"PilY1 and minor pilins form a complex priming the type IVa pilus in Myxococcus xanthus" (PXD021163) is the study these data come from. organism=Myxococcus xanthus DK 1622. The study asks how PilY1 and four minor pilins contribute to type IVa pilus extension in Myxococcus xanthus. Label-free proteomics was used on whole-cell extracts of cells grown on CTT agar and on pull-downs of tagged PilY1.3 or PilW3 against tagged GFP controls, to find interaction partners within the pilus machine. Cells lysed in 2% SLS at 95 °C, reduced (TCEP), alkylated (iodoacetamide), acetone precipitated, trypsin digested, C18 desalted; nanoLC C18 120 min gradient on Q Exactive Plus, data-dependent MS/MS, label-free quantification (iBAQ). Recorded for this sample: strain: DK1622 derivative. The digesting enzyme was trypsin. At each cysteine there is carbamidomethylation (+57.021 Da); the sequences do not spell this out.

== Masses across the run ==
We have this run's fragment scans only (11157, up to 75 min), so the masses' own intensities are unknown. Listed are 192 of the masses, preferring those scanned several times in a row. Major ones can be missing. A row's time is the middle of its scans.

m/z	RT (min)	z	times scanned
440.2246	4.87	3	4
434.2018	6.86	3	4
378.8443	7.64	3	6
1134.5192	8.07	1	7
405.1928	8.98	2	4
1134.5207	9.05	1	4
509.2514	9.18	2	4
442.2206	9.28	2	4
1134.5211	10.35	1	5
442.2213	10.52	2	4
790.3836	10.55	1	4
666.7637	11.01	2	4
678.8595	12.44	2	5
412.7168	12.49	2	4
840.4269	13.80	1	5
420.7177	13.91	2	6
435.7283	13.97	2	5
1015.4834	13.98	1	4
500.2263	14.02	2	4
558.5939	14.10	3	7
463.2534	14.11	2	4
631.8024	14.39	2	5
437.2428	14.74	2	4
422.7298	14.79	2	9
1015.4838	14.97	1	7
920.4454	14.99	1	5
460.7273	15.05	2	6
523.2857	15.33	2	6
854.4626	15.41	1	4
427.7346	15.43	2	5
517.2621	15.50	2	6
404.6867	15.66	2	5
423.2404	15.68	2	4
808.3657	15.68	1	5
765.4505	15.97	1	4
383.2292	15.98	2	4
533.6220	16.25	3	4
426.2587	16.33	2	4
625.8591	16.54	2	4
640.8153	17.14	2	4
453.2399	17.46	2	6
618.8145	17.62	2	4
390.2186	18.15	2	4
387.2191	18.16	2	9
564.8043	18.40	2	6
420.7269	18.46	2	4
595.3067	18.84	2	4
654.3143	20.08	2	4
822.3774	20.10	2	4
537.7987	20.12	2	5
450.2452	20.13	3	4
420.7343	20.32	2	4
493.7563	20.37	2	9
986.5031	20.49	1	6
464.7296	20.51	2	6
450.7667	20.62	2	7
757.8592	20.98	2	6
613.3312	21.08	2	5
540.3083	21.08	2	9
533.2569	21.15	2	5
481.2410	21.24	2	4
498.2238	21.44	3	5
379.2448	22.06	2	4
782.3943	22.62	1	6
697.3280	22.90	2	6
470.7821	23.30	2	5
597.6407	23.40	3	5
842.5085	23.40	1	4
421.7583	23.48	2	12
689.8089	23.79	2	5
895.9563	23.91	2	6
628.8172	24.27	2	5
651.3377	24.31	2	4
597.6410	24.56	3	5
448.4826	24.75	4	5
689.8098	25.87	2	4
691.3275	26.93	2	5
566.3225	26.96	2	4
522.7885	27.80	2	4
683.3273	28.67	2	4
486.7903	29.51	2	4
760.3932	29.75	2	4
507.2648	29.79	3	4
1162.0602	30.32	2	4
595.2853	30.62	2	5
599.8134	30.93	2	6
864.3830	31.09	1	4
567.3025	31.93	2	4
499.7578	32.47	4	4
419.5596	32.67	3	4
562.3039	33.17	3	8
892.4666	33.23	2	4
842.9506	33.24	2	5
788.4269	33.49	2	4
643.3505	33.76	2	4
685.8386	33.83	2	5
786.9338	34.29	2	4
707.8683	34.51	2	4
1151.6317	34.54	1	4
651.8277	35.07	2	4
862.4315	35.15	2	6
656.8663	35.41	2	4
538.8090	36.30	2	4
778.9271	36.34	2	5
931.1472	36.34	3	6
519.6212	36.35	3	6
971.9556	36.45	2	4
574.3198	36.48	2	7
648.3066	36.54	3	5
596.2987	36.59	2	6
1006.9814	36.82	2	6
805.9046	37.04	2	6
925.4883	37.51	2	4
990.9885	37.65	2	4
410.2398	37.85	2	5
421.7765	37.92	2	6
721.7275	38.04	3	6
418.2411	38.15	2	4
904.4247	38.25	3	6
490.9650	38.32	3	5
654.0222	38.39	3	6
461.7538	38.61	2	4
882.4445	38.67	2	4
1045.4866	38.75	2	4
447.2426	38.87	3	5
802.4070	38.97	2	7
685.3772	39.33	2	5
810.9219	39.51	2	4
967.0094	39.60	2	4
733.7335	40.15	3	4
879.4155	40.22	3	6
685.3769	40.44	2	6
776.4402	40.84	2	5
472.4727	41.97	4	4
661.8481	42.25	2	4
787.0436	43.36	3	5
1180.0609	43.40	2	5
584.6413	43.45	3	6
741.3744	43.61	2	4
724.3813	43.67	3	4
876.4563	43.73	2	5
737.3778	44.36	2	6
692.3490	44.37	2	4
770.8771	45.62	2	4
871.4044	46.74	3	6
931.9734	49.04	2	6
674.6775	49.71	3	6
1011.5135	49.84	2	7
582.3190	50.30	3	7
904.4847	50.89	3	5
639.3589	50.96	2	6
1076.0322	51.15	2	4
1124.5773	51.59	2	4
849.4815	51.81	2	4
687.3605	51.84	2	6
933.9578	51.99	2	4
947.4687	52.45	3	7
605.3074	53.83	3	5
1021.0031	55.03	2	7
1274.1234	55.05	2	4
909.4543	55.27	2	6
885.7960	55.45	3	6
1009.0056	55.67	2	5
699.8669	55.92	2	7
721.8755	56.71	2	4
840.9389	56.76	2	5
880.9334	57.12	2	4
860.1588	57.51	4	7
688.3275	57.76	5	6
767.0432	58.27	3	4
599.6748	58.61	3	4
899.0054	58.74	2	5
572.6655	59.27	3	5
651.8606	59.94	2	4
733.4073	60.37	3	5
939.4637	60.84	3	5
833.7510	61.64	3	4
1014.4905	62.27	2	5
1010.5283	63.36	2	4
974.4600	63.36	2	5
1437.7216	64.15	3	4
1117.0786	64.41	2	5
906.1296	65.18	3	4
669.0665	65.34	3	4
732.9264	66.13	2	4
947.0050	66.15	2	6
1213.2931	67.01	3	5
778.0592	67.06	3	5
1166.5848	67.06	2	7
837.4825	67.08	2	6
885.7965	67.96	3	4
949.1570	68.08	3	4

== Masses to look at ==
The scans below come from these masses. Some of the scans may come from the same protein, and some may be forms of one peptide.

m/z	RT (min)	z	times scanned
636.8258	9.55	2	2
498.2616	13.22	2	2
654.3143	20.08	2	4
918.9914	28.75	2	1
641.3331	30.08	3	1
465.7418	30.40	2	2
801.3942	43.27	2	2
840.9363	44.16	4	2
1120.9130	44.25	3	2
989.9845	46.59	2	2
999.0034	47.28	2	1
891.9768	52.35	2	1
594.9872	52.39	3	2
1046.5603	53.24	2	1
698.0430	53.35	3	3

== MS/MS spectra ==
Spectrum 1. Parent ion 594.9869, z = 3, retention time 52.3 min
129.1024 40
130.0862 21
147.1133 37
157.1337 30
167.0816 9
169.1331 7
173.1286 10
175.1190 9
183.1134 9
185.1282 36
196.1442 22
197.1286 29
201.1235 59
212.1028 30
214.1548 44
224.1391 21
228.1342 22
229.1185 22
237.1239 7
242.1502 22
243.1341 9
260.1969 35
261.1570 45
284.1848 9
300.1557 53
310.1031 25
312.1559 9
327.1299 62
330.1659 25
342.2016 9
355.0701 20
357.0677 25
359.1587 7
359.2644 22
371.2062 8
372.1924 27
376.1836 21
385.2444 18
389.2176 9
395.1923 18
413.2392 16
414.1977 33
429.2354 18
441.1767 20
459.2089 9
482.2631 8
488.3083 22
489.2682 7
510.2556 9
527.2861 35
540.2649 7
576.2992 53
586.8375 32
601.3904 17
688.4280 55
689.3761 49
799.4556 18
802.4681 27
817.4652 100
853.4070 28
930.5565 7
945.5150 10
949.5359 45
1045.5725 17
Peptide matches:
1. IADINPNDIESIEVLK, secure
Source protein: TonB-dependent receptor (MXAN_4746, Q1D365)
What each peak is:
* 129.1024 = y1-H2O
* 130.0862 = y1-NH3
* 147.1133 = y1
* 157.1337 = a2
* 185.1282 = b2
* 260.1969 = y2
* 300.1557 = b3
* 312.1559 = IES-H2O internal
* 327.1299 = PND internal
* 330.1659 = IES internal
* 342.2016 = IEV internal
* 359.2644 = y3
* 385.2444 = a4
* 413.2392 = b4
* 414.1977 = ADIN internal
* 429.2354 = SIEV internal
* 441.1767 = NPND internal
* 459.2089 = ESIE internal
* 488.3083 = y4
* 510.2556 = b5-NH3
* 527.2861 = b5
* 601.3904 = y5
* 688.4280 = y6
* 799.4556 = y7-H2O
* 817.4652 = y7
* 853.4070 = b8
* 930.5565 = y8
* 1045.5725 = y9

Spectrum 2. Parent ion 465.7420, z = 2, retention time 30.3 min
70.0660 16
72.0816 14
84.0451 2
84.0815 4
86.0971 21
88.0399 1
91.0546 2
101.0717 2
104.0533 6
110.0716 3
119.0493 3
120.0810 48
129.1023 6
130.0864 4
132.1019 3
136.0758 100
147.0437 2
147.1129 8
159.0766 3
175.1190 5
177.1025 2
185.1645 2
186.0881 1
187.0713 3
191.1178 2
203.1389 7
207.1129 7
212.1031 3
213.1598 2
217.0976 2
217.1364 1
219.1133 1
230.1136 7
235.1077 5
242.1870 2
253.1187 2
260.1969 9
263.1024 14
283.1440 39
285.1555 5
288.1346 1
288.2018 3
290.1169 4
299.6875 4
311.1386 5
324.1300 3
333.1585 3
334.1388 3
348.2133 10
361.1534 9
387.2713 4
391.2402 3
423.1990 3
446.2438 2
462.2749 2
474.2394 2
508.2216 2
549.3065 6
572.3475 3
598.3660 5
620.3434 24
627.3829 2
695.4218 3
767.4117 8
Peptide matches:
1. YFASAMIK, secure
Source protein: TonB-dependent receptor (MXAN_4746, Q1D365)
What each peak is:
* 84.0815 = imm(K-NH3)
* 86.0971 = imm(L/I)
* 104.0533 = imm(M)
* 120.0810 = imm(F)
* 129.1023 = y1-H2O
* 130.0864 = y1-NH3
* 136.0758 = imm(Y)
* 147.1129 = y1
* 159.0766 = AS internal
* 191.1178 = FA-CO internal
* 212.1031 = ASA-H2O internal
* 219.1133 = FA internal
* 230.1136 = ASA internal
* 242.1870 = y2-H2O
* 260.1969 = y2
* 283.1440 = a2
* 290.1169 = SAM internal
* 311.1386 = b2
* 361.1534 = ASAM internal
* 391.2402 = y3
* 462.2749 = y4
* 549.3065 = y5
* 620.3434 = y6
* 767.4117 = y7

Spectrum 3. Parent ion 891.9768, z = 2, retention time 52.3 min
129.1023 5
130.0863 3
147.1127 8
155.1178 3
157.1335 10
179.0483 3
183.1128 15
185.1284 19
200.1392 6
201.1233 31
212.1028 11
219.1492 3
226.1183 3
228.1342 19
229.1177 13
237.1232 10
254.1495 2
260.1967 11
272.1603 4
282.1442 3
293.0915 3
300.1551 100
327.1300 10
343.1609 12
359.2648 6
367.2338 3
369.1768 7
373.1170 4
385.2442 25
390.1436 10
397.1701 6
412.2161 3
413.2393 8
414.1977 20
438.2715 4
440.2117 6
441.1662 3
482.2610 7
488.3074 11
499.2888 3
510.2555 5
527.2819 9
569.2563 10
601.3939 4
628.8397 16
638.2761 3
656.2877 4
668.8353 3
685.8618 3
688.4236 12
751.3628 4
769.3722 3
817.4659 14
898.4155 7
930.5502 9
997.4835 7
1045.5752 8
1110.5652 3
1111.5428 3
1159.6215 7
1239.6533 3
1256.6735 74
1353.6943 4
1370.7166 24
Same neutral mass as scan 1, at another charge and at about the same time. Recurring here: that scan's y2, y3, y4, y5, y6, y7, y8 and y9.
Peptide matches:
1. IADINPNDIESIEVLK, secure
Source protein: TonB-dependent receptor (MXAN_4746, Q1D365)
What each peak is:
* 129.1023 = y1-H2O
* 130.0863 = y1-NH3
* 147.1127 = y1
* 157.1335 = a2
* 183.1128 = SI-H2O internal
* 185.1284 = b2
* 200.1392 = IN-CO internal
* 201.1233 = SI internal
* 212.1028 = NP internal
* 228.1342 = IN internal
* 229.1177 = DI internal
* 260.1967 = y2
* 272.1603 = a3
* 282.1442 = b3-H2O
* 300.1551 = b3
* 327.1300 = PND internal
* 343.1609 = DIN internal
* 359.2648 = y3
* 385.2442 = a4
* 413.2393 = b4
* 414.1977 = ADIN internal
* 440.2117 = DINP internal
* 488.3074 = y4
* 499.2888 = a5
* 510.2555 = b5-NH3
* 527.2819 = b5
* 569.2563 = PNDIE internal
* 601.3939 = y5
* 628.8397 = y11²⁺
* 656.2877 = PNDIES internal
* 685.8618 = y12²⁺
* 688.4236 = y6
* 817.4659 = y7
* 930.5502 = y8
* 1045.5752 = y9
* 1159.6215 = y10
* 1239.6533 = y11-NH3
* 1256.6735 = y11
* 1353.6943 = y12-NH3
* 1370.7166 = y12

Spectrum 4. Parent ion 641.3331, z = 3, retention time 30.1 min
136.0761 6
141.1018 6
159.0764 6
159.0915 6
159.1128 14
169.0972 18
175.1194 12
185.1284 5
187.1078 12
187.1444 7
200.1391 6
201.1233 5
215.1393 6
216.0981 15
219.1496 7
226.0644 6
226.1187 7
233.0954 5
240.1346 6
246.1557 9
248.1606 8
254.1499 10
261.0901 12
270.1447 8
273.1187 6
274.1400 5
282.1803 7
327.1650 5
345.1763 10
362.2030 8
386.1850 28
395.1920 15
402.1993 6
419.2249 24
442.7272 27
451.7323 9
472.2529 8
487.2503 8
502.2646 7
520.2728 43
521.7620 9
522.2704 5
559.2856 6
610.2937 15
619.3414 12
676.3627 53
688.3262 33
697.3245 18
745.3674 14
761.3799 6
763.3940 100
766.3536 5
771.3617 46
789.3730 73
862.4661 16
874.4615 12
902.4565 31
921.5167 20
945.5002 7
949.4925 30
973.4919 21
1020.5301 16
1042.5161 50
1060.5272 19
Peptide matches:
1. RDLSSETLASVSGVTGNTK, secure
Source protein: TonB-dependent receptor (MXAN_4746, Q1D365)
What each peak is:
* 159.0764 = AS internal
* 159.1128 = SV-CO internal
* 169.0972 = SV-H2O internal
* 185.1284 = LA internal
* 187.1078 = SV internal
* 187.1444 = TL-CO internal
* 201.1233 = LS internal
* 215.1393 = TL internal
* 216.0981 = NT internal
* 248.1606 = y2
* 273.1187 = TGN internal
* 274.1400 = SVS internal
* 345.1763 = y3-NH3
* 362.2030 = y3
* 386.1850 = b7-H2O²⁺
* 395.1920 = b7²⁺
* 402.1993 = y4-NH3
* 419.2249 = y4
* 442.7272 = b8-H2O²⁺
* 451.7323 = b8²⁺
* 472.2529 = b4
* 487.2503 = b9²⁺
* 502.2646 = y5-H2O
* 520.2728 = y5
* 521.7620 = b10-H2O²⁺
* 559.2856 = b5
* 619.3414 = y6
* 676.3627 = y7
* 688.3262 = b6
* 761.3799 = a7
* 763.3940 = y8
* 771.3617 = b7-H2O
* 789.3730 = b7
* 862.4661 = y9
* 874.4615 = a8
* 902.4565 = b8
* 945.5002 = a9
* 949.4925 = y10
* 973.4919 = b9
* 1020.5301 = y11
* 1042.5161 = b10-H2O
* 1060.5272 = b10

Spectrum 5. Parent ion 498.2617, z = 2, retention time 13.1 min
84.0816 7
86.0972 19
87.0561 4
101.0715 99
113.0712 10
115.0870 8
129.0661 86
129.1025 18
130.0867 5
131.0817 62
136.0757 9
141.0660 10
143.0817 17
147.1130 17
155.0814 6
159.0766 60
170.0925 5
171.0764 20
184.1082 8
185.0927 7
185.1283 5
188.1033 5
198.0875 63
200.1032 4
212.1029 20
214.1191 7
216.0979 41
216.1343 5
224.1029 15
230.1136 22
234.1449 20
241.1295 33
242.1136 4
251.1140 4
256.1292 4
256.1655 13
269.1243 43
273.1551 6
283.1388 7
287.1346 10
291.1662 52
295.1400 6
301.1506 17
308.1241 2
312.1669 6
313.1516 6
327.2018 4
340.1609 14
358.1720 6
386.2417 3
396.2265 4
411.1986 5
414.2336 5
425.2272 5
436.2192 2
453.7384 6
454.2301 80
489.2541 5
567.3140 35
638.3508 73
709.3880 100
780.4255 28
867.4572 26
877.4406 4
Peptide matches:
1. GASAAAIYGSK, secure
Source protein: TonB-dependent receptor (MXAN_4746, Q1D365)
What each peak is:
* 84.0816 = imm(K-NH3)
* 86.0972 = imm(L/I)
* 101.0715 = a2
* 115.0870 = AA-CO internal
* 129.0661 = b2
* 129.1025 = y1-H2O
* 130.0867 = y1-NH3
* 131.0817 = AS-CO internal
* 136.0757 = imm(Y)
* 141.0660 = AS-H2O internal
* 143.0817 = AA internal
* 147.1130 = y1
* 159.0766 = AS internal
* 185.1283 = AI internal
* 188.1033 = a3
* 198.0875 = b3-H2O
* 212.1029 = ASA-H2O internal
* 214.1191 = AAA internal
* 216.0979 = b3
* 216.1343 = y2-H2O
* 230.1136 = ASA internal
* 234.1449 = y2
* 256.1655 = AAI internal
* 269.1243 = b4-H2O
* 273.1551 = y3-H2O
* 287.1346 = b4
* 291.1662 = y3
* 301.1506 = ASAA internal
* 308.1241 = YGS internal
* 327.2018 = AAAI internal
* 340.1609 = b5-H2O
* 358.1720 = b5
* 411.1986 = b6-H2O
* 425.2272 = y9-H2O²⁺
* 436.2192 = y4-H2O
* 454.2301 = y4
* 489.2541 = precursor-H2O²⁺
* 567.3140 = y5
* 638.3508 = y6
* 709.3880 = y7
* 780.4255 = y8
* 867.4572 = y9

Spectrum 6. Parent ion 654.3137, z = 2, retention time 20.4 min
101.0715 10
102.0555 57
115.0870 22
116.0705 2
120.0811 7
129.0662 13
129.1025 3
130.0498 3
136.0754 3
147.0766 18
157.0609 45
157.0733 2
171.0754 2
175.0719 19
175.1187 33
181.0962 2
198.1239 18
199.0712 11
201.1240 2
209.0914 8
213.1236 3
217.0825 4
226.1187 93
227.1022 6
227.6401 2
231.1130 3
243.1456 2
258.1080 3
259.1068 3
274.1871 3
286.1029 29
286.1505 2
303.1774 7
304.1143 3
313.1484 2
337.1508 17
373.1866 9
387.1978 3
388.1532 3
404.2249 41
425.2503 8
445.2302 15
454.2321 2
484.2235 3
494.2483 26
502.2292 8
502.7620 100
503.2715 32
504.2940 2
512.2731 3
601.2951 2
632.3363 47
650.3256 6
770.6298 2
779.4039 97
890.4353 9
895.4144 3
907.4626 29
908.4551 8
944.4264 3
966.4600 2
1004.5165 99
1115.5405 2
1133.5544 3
Peptide matches:
1. SSEPQFEVTQR, secure
Source protein: TonB-dependent receptor (MXAN_4746, Q1D365)
What each peak is:
* 101.0715 = imm(Q)
* 102.0555 = imm(E)
* 120.0811 = imm(F)
* 147.0766 = a2
* 157.0609 = b2-H2O
* 175.0719 = b2
* 175.1187 = y1
* 198.1239 = PQ-CO internal
* 199.0712 = SE-H2O internal
* 201.1240 = VT internal
* 209.0914 = EP-H2O internal
* 217.0825 = SE internal
* 226.1187 = PQ internal
* 227.1022 = EP internal
* 286.1029 = b3-H2O
* 286.1505 = y2-NH3
* 303.1774 = y2
* 304.1143 = b3
* 373.1866 = PQF internal
* 387.1978 = y3-NH3
* 404.2249 = y3
* 445.2302 = y7-H2O²⁺
* 454.2321 = y7²⁺
* 494.2483 = y8-NH3²⁺
* 502.2292 = EPQF internal
* 502.7620 = y8²⁺
* 601.2951 = PQFEV internal
* 632.3363 = y5
* 779.4039 = y6
* 890.4353 = y7-NH3
* 907.4626 = y7
* 1004.5165 = y8
* 1115.5405 = y9-H2O
* 1133.5544 = y9

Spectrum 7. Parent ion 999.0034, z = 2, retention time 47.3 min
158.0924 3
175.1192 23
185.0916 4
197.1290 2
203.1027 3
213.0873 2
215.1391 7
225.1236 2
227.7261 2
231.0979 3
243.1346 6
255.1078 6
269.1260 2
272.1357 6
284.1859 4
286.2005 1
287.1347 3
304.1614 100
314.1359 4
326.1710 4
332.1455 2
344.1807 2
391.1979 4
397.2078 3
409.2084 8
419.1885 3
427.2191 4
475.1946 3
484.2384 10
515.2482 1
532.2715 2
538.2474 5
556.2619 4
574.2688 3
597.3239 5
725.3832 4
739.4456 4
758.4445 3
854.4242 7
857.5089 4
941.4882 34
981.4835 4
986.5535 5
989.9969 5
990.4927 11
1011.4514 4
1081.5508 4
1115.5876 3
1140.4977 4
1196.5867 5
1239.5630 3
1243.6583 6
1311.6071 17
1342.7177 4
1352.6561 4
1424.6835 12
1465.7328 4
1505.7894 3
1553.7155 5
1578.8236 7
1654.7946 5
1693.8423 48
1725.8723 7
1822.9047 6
Peptide matches:
1. DRGYYVQEEVLLLDER, secure
Source protein: TonB-dependent receptor (MXAN_4746, Q1D365)
What each peak is:
* 158.0924 = y1-NH3
* 175.1192 = y1
* 255.1078 = b2-NH3
* 272.1357 = b2
* 287.1347 = y2-NH3
* 304.1614 = y2
* 391.1979 = YVQ internal
* 419.1885 = y3
* 475.1946 = b4-NH3
* 515.2482 = y4-NH3
* 532.2715 = y4
* 758.4445 = y6
* 854.4242 = y14-H2O²⁺
* 857.5089 = y7
* 941.4882 = y15²⁺
* 986.5535 = y8
* 989.9969 = precursor-H2O²⁺
* 990.4927 = precursor-NH3²⁺
* 1011.4514 = b8
* 1115.5876 = y9
* 1140.4977 = b9
* 1239.5630 = b10
* 1243.6583 = y10
* 1342.7177 = y11
* 1352.6561 = b11
* 1465.7328 = b12
* 1505.7894 = y12
* 1578.8236 = b13
* 1693.8423 = b14
* 1725.8723 = y14
* 1822.9047 = b15

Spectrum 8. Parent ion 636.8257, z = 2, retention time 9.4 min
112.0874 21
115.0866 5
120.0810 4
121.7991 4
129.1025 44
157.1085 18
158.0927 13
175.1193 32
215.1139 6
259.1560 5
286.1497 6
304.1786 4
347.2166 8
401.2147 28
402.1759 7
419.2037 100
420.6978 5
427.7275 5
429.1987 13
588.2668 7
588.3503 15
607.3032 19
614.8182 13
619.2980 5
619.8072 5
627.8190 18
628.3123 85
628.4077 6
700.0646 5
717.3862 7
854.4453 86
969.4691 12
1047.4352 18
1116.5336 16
Peptide matches:
1. RFDHEATLAGR, secure
Source protein: TonB-dependent receptor (MXAN_4746, Q1D365)
What each peak is:
* 112.0874 = imm(R-NH3)
* 120.0810 = imm(F)
* 157.1085 = y1-H2O
* 158.0927 = y1-NH3
* 175.1193 = y1
* 215.1139 = y2-NH3
* 259.1560 = y5²⁺
* 286.1497 = y3-NH3
* 304.1786 = b2
* 402.1759 = b3-NH3
* 419.2037 = b3
* 427.7275 = y8²⁺
* 429.1987 = b7²⁺
* 588.3503 = y6
* 627.8190 = precursor-H2O²⁺
* 628.3123 = precursor-NH3²⁺
* 717.3862 = y7
* 854.4453 = y8
* 969.4691 = y9
* 1116.5336 = y10

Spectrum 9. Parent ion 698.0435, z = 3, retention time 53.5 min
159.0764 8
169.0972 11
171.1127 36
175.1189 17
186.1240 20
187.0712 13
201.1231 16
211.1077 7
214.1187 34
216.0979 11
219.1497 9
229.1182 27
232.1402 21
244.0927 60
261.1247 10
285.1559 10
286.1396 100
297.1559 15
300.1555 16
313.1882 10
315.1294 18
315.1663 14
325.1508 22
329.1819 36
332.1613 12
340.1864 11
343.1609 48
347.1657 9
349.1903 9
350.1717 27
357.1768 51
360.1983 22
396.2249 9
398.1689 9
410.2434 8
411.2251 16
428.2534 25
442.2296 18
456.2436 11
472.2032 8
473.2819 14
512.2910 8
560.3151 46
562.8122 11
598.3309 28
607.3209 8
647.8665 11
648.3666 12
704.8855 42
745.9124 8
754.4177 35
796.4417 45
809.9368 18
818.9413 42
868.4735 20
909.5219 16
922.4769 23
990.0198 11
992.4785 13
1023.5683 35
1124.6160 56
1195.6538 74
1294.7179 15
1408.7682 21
Peptide matches:
1. LGDAVEVNVATNLVHSLGQR, secure
Source protein: TonB-dependent receptor (MXAN_4746, Q1D365)
What each peak is:
* 159.0764 = DA-CO internal
* 171.1127 = b2
* 175.1189 = y1
* 186.1240 = VN-CO internal
* 187.0712 = DA internal
* 201.1231 = SL internal
* 211.1077 = VE-H2O internal
* 214.1187 = VN internal
* 216.0979 = TN internal
* 229.1182 = VE internal
* 244.0927 = GDA internal
* 285.1559 = NVA internal
* 286.1396 = b3
* 300.1555 = AVE internal
* 313.1882 = VNV internal
* 325.1508 = EVN-H2O internal
* 329.1819 = a4
* 340.1864 = y6-H2O²⁺
* 343.1609 = EVN internal
* 349.1903 = y6²⁺
* 357.1768 = b4
* 360.1983 = y3
* 428.2534 = a5
* 442.2296 = VEVN internal
* 456.2436 = b5
* 473.2819 = y4
* 512.2910 = y9²⁺
* 560.3151 = y5
* 562.8122 = y10²⁺
* 598.3309 = y11²⁺
* 647.8665 = y12²⁺
* 648.3666 = y12²⁺ M+1
* 704.8855 = y13²⁺
* 745.9124 = y14-NH3²⁺
* 754.4177 = y14²⁺
* 796.4417 = y7
* 809.9368 = y15-H2O²⁺
* 818.9413 = y15²⁺
* 868.4735 = y16²⁺
* 909.5219 = y8
* 990.0198 = y19²⁺
* 1023.5683 = y9
* 1124.6160 = y10
* 1195.6538 = y11
* 1294.7179 = y12
* 1408.7682 = y13

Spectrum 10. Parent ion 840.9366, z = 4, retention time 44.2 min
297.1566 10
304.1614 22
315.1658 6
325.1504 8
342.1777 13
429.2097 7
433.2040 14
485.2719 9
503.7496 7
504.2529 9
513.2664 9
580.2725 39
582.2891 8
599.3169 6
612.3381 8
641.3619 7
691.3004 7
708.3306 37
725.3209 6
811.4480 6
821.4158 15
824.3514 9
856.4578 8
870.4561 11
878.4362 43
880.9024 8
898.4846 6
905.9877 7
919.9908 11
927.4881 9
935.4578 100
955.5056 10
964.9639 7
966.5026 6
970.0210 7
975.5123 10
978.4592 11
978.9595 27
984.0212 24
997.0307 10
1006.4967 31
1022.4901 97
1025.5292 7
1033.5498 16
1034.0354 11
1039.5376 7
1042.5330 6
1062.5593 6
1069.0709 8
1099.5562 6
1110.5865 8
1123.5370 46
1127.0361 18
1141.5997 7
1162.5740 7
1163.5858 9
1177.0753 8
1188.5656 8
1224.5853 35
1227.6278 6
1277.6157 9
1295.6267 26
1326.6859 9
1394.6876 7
Peptide matches:
1. NLNSGLNLVHTYKPTSGGIVATTSGGLQFEER, secure
Source protein: TonB-dependent receptor (MXAN_4746, Q1D365)
What each peak is:
* 297.1566 = LNS-H2O internal
* 304.1614 = y2
* 315.1658 = LNS internal
* 325.1504 = b3-NH3
* 342.1777 = b3
* 429.2097 = b4
* 433.2040 = y3
* 513.2664 = PTSGGI internal
* 580.2725 = y4
* 582.2891 = b6-NH3
* 599.3169 = b6
* 691.3004 = y5-NH3
* 708.3306 = y5
* 821.4158 = y6
* 870.4561 = b16²⁺
* 878.4362 = y7
* 935.4578 = y8
* 975.5123 = b19-NH3²⁺
* 984.0212 = b19²⁺
* 1022.4901 = y9
* 1033.5498 = b20²⁺
* 1062.5593 = b10
* 1069.0709 = b21²⁺
* 1099.5562 = y21²⁺
* 1110.5865 = b22-H2O²⁺
* 1123.5370 = y10
* 1224.5853 = y11
* 1277.6157 = y12-H2O
* 1295.6267 = y12
* 1326.6859 = b12
* 1394.6876 = y13

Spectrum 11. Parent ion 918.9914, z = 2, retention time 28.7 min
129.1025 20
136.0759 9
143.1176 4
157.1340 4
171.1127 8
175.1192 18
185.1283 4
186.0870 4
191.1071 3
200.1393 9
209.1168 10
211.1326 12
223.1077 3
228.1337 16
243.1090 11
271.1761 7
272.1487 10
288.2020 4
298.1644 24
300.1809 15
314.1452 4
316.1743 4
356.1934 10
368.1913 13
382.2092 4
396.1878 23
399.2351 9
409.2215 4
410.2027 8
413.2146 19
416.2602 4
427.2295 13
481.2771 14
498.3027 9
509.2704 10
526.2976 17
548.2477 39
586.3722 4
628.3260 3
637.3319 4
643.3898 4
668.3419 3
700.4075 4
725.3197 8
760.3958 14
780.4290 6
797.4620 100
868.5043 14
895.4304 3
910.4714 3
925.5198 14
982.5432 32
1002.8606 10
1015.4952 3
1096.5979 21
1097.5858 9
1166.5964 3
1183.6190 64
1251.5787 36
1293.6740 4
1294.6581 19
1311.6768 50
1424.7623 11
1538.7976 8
Peptide matches:
1. VAGANIQSNGGAPGGGLQLR, secure
Source protein: TonB-dependent receptor (MXAN_4746, Q1D365)
What each peak is:
* 143.1176 = a2
* 171.1127 = b2
* 175.1192 = y1
* 186.0870 = AN internal
* 200.1393 = a3
* 228.1337 = b3
* 243.1090 = GAN internal
* 271.1761 = y2-NH3
* 288.2020 = y2
* 314.1452 = AGAN internal
* 356.1934 = NIQ internal
* 382.2092 = PGGGL internal
* 396.1878 = b5-NH3
* 399.2351 = y3-NH3
* 413.2146 = b5
* 416.2602 = y3
* 427.2295 = ANIQ internal
* 498.3027 = a6
* 509.2704 = b6-NH3
* 526.2976 = b6
* 586.3722 = y5
* 637.3319 = b7-NH3
* 643.3898 = y6
* 700.4075 = y7
* 780.4290 = y8-NH3
* 797.4620 = y8
* 868.5043 = y9
* 895.4304 = b10-NH3
* 910.4714 = precursor-NH3²⁺
* 925.5198 = y10
* 982.5432 = y11
* 1096.5979 = y12
* 1166.5964 = y13-NH3
* 1183.6190 = y13
* 1293.6740 = y14-H2O
* 1294.6581 = y14-NH3
* 1311.6768 = y14
* 1424.7623 = y15
* 1538.7976 = y16

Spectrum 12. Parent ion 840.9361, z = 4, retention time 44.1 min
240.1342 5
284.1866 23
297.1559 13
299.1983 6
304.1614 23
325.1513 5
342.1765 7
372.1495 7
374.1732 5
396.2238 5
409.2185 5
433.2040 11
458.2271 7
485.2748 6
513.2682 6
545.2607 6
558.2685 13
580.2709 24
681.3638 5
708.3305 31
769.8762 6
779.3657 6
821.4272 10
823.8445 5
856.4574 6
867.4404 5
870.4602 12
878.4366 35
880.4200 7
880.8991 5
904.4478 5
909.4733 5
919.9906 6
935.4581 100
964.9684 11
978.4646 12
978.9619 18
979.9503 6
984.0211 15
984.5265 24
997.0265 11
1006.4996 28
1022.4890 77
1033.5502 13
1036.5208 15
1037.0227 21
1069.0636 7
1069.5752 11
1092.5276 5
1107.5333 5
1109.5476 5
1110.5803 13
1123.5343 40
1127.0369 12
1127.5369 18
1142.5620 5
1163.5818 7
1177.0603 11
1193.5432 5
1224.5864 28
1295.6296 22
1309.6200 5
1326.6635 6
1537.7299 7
Same precursor as scan 10 and at about the same time. Recurring here: that scan's y4, y5, y7, y8, y9, y10, y11 and y12.
Peptide matches:
1. NLNSGLNLVHTYKPTSGGIVATTSGGLQFEER, probable
Source protein: TonB-dependent receptor (MXAN_4746, Q1D365)
What each peak is:
* 304.1614 = y2
* 325.1513 = b3-NH3
* 342.1765 = b3
* 433.2040 = y3
* 513.2682 = PTSGGI internal
* 580.2709 = y4
* 708.3305 = y5
* 870.4602 = b16²⁺
* 878.4366 = y7
* 935.4581 = y8
* 984.0211 = b19²⁺
* 984.5265 = b19²⁺ M+1
* 1022.4890 = y9
* 1033.5502 = b20²⁺
* 1069.0636 = b21²⁺
* 1110.5803 = b22-H2O²⁺
* 1123.5343 = y10
* 1224.5864 = y11
* 1295.6296 = y12

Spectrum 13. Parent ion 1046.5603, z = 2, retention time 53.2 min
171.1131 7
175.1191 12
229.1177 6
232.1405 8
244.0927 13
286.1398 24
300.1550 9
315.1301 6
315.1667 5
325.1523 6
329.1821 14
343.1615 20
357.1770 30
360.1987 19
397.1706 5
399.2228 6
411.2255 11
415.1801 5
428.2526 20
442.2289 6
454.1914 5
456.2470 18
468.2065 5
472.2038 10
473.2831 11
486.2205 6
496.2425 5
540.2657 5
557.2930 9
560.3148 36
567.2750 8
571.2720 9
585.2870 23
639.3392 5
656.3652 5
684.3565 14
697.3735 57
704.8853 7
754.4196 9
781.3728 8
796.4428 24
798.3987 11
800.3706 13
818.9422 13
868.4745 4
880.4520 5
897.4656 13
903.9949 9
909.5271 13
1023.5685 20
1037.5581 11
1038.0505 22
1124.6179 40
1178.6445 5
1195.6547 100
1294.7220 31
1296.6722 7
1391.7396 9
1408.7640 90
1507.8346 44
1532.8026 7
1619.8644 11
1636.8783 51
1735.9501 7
The same neutral mass as scan 9, in a different charge state and at about the same time. Recurring here: scan 9's y10, y11, y12, y13, y13²⁺, y14²⁺, y15²⁺ and y16²⁺.
Peptide matches:
1. LGDAVEVNVATNLVHSLGQR, secure
Source protein: TonB-dependent receptor (MXAN_4746, Q1D365)
What each peak is:
* 171.1131 = b2
* 175.1191 = y1
* 229.1177 = VE internal
* 244.0927 = GDA internal
* 286.1398 = b3
* 300.1550 = AVE internal
* 325.1523 = EVN-H2O internal
* 329.1821 = a4
* 343.1615 = EVN internal
* 357.1770 = b4
* 360.1987 = y3
* 399.2228 = AVEV internal
* 415.1801 = DAVE internal
* 428.2526 = a5
* 442.2289 = VEVN internal
* 456.2470 = b5
* 473.2831 = y4
* 557.2930 = a6
* 560.3148 = y5
* 567.2750 = b6-H2O
* 585.2870 = b6
* 656.3652 = a7
* 684.3565 = b7
* 697.3735 = y6
* 704.8853 = y13²⁺
* 754.4196 = y14²⁺
* 781.3728 = b8-NH3
* 796.4428 = y7
* 798.3987 = b8
* 818.9422 = y15²⁺
* 868.4745 = y16²⁺
* 897.4656 = b9
* 903.9949 = y17²⁺
* 909.5271 = y8
* 1023.5685 = y9
* 1037.5581 = precursor-H2O²⁺
* 1038.0505 = precursor-NH3²⁺
* 1124.6179 = y10
* 1195.6547 = y11
* 1294.7220 = y12
* 1296.6722 = b13
* 1391.7396 = y13-NH3
* 1408.7640 = y13
* 1507.8346 = y14
* 1532.8026 = b15
* 1636.8783 = y15
* 1735.9501 = y16

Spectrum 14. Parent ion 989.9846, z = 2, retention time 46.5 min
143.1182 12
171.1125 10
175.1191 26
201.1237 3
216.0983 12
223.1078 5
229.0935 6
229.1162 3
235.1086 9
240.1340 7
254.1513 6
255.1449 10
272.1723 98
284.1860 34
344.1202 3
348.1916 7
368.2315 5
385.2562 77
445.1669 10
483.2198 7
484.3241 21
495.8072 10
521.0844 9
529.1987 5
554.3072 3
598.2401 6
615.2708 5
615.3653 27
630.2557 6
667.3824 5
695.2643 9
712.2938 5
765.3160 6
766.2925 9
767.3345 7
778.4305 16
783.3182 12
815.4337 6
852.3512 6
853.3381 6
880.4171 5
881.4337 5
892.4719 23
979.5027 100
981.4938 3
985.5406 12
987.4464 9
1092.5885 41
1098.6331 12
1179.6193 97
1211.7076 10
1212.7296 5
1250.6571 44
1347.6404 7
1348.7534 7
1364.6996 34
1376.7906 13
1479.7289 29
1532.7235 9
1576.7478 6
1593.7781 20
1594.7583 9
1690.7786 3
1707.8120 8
Peptide matches:
1. GLTNNDNASISNYMVLPR, secure
Source protein: TonB-dependent receptor (MXAN_4746, Q1D365)
What each peak is:
* 143.1182 = a2
* 171.1125 = b2
* 175.1191 = y1
* 201.1237 = SI internal
* 216.0983 = TN internal
* 229.0935 = NN internal
* 254.1513 = b3-H2O
* 255.1449 = y2-NH3
* 272.1723 = y2
* 344.1202 = NND internal
* 368.2315 = y3-NH3
* 385.2562 = y3
* 445.1669 = TNND internal
* 483.2198 = b5-NH3
* 484.3241 = y4
* 615.2708 = b6
* 615.3653 = y5
* 712.2938 = b7-NH3
* 778.4305 = y6
* 892.4719 = y7
* 979.5027 = y8
* 1092.5885 = y9
* 1179.6193 = y10
* 1250.6571 = y11
* 1364.6996 = y12
* 1479.7289 = y13
* 1576.7478 = y14-NH3
* 1593.7781 = y14
* 1690.7786 = b16-NH3
* 1707.8120 = b16

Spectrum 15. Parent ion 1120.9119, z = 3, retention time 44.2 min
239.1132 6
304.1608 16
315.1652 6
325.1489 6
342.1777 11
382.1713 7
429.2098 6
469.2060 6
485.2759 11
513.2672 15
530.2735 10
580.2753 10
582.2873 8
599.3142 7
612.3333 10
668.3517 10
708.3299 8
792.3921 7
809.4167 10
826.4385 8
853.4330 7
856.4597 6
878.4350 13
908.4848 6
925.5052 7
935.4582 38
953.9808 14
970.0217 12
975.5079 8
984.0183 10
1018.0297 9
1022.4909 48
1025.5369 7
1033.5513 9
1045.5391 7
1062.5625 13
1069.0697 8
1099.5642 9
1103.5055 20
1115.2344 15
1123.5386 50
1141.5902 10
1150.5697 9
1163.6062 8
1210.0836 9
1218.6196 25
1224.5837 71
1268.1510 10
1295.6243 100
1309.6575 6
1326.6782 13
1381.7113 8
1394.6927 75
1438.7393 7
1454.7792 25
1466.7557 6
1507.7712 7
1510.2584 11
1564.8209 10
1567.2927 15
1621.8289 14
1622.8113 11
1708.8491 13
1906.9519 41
The same neutral mass as scan 12, at another charge and at about the same time. Recurring here: that scan's y4, y5, y7, y8, y9, y10, y11 and y12.
Peptide matches:
1. NLNSGLNLVHTYKPTSGGIVATTSGGLQFEER, secure
Source protein: TonB-dependent receptor (MXAN_4746, Q1D365)
What each peak is:
* 239.1132 = HT internal
* 304.1608 = y2
* 315.1652 = LNS internal
* 325.1489 = b3-NH3
* 342.1777 = b3
* 429.2098 = b4
* 469.2060 = b5-NH3
* 513.2672 = PTSGGI internal
* 530.2735 = HTYK internal
* 580.2753 = y4
* 582.2873 = b6-NH3
* 599.3142 = b6
* 708.3299 = y5
* 809.4167 = b8-NH3
* 826.4385 = b8
* 878.4350 = y7
* 908.4848 = b9-NH3
* 925.5052 = b9
* 935.4582 = y8
* 953.9808 = y19²⁺
* 975.5079 = b19-NH3²⁺
* 984.0183 = b19²⁺
* 1018.0297 = y20²⁺
* 1022.4909 = y9
* 1033.5513 = b20²⁺
* 1045.5391 = b10-NH3
* 1062.5625 = b10
* 1069.0697 = b21²⁺
* 1099.5642 = y21²⁺
* 1115.2344 = precursor-NH3³⁺
* 1123.5386 = y10
* 1163.6062 = b11
* 1210.0836 = y23-NH3²⁺
* 1218.6196 = y23²⁺
* 1224.5837 = y11
* 1268.1510 = y24²⁺
* 1295.6243 = y12
* 1309.6575 = b12-NH3
* 1326.6782 = b12
* 1381.7113 = y26²⁺
* 1394.6927 = y13
* 1454.7792 = b13
* 1466.7557 = y28²⁺
* 1507.7712 = y14
* 1510.2584 = y29²⁺
* 1567.2927 = y30²⁺
* 1621.8289 = y16
* 1708.8491 = y17
* 1906.9519 = y19

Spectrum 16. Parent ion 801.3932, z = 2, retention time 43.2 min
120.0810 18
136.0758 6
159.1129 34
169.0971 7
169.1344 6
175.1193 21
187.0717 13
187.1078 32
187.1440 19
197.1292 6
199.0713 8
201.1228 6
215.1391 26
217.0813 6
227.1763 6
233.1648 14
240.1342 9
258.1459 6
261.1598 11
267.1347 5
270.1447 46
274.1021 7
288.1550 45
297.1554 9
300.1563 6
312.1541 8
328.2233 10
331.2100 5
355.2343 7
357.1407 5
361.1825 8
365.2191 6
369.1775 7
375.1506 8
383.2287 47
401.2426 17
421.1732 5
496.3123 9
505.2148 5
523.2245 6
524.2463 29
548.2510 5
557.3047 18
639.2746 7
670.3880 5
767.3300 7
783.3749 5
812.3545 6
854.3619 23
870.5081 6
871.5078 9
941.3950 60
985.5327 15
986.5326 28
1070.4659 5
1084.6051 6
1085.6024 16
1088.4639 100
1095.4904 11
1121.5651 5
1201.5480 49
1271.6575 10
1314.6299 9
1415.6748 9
Peptide matches:
1. SVTLLFSSQDYGER, secure
Source protein: TonB-dependent receptor (MXAN_4746, Q1D365)
What each peak is:
* 120.0810 = imm(F)
* 136.0758 = imm(Y)
* 159.1129 = a2
* 169.0971 = b2-H2O
* 175.1193 = y1
* 187.0717 = GE internal
* 187.1078 = b2
* 187.1440 = TL-CO internal
* 197.1292 = TL-H2O internal
* 201.1228 = VT internal
* 215.1391 = TL internal
* 227.1763 = LL internal
* 233.1648 = LF-CO internal
* 261.1598 = LF internal
* 270.1447 = b3-H2O
* 288.1550 = b3
* 328.2233 = TLL internal
* 361.1825 = y3
* 383.2287 = b4-H2O
* 401.2426 = b4
* 496.3123 = b5-H2O
* 524.2463 = y4
* 639.2746 = y5
* 767.3300 = y6
* 854.3619 = y7
* 941.3950 = y8
* 1088.4639 = y9
* 1201.5480 = y10
* 1314.6299 = y11
* 1415.6748 = y12

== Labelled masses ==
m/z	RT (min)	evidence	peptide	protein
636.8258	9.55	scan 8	RFDHEATLAGR	TonB-dependent receptor (Q1D365)
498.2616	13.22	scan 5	GASAAAIYGSK	TonB-dependent receptor (Q1D365)
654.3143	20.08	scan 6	SSEPQFEVTQR	TonB-dependent receptor (Q1D365)
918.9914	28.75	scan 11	VAGANIQSNGGAPGGGLQLR	TonB-dependent receptor (Q1D365)
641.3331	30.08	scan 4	RDLSSETLASVSGVTGNTK	TonB-dependent receptor (Q1D365)
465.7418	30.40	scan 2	YFASAMIK	TonB-dependent receptor (Q1D365)
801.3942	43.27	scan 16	SVTLLFSSQDYGER	TonB-dependent receptor (Q1D365)
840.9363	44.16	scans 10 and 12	NLNSGLNLVHTYKPTSGGIVATTSGGLQFEER	TonB-dependent receptor (Q1D365)
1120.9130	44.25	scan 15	NLNSGLNLVHTYKPTSGGIVATTSGGLQFEER	TonB-dependent receptor (Q1D365)
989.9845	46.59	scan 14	GLTNNDNASISNYMVLPR	TonB-dependent receptor (Q1D365)
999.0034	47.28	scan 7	DRGYYVQEEVLLLDER	TonB-dependent receptor (Q1D365)
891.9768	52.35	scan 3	IADINPNDIESIEVLK	TonB-dependent receptor (Q1D365)
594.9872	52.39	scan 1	IADINPNDIESIEVLK	TonB-dependent receptor (Q1D365)
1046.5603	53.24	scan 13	LGDAVEVNVATNLVHSLGQR	TonB-dependent receptor (Q1D365)
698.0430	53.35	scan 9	LGDAVEVNVATNLVHSLGQR	TonB-dependent receptor (Q1D365)

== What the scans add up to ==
- Scans 1, 2, 3, 4, 5, 6, 7, 8, 9, 10, 11, 12, 13, 14, 15 and 16: 12 peptides of TonB-dependent receptor (MXAN_4746, Q1D365). These scans cover residues 50-63, 128-147, 201-227, 242-252, 290-327, 351-388, 494-525 and 561-576 of its 956 residues.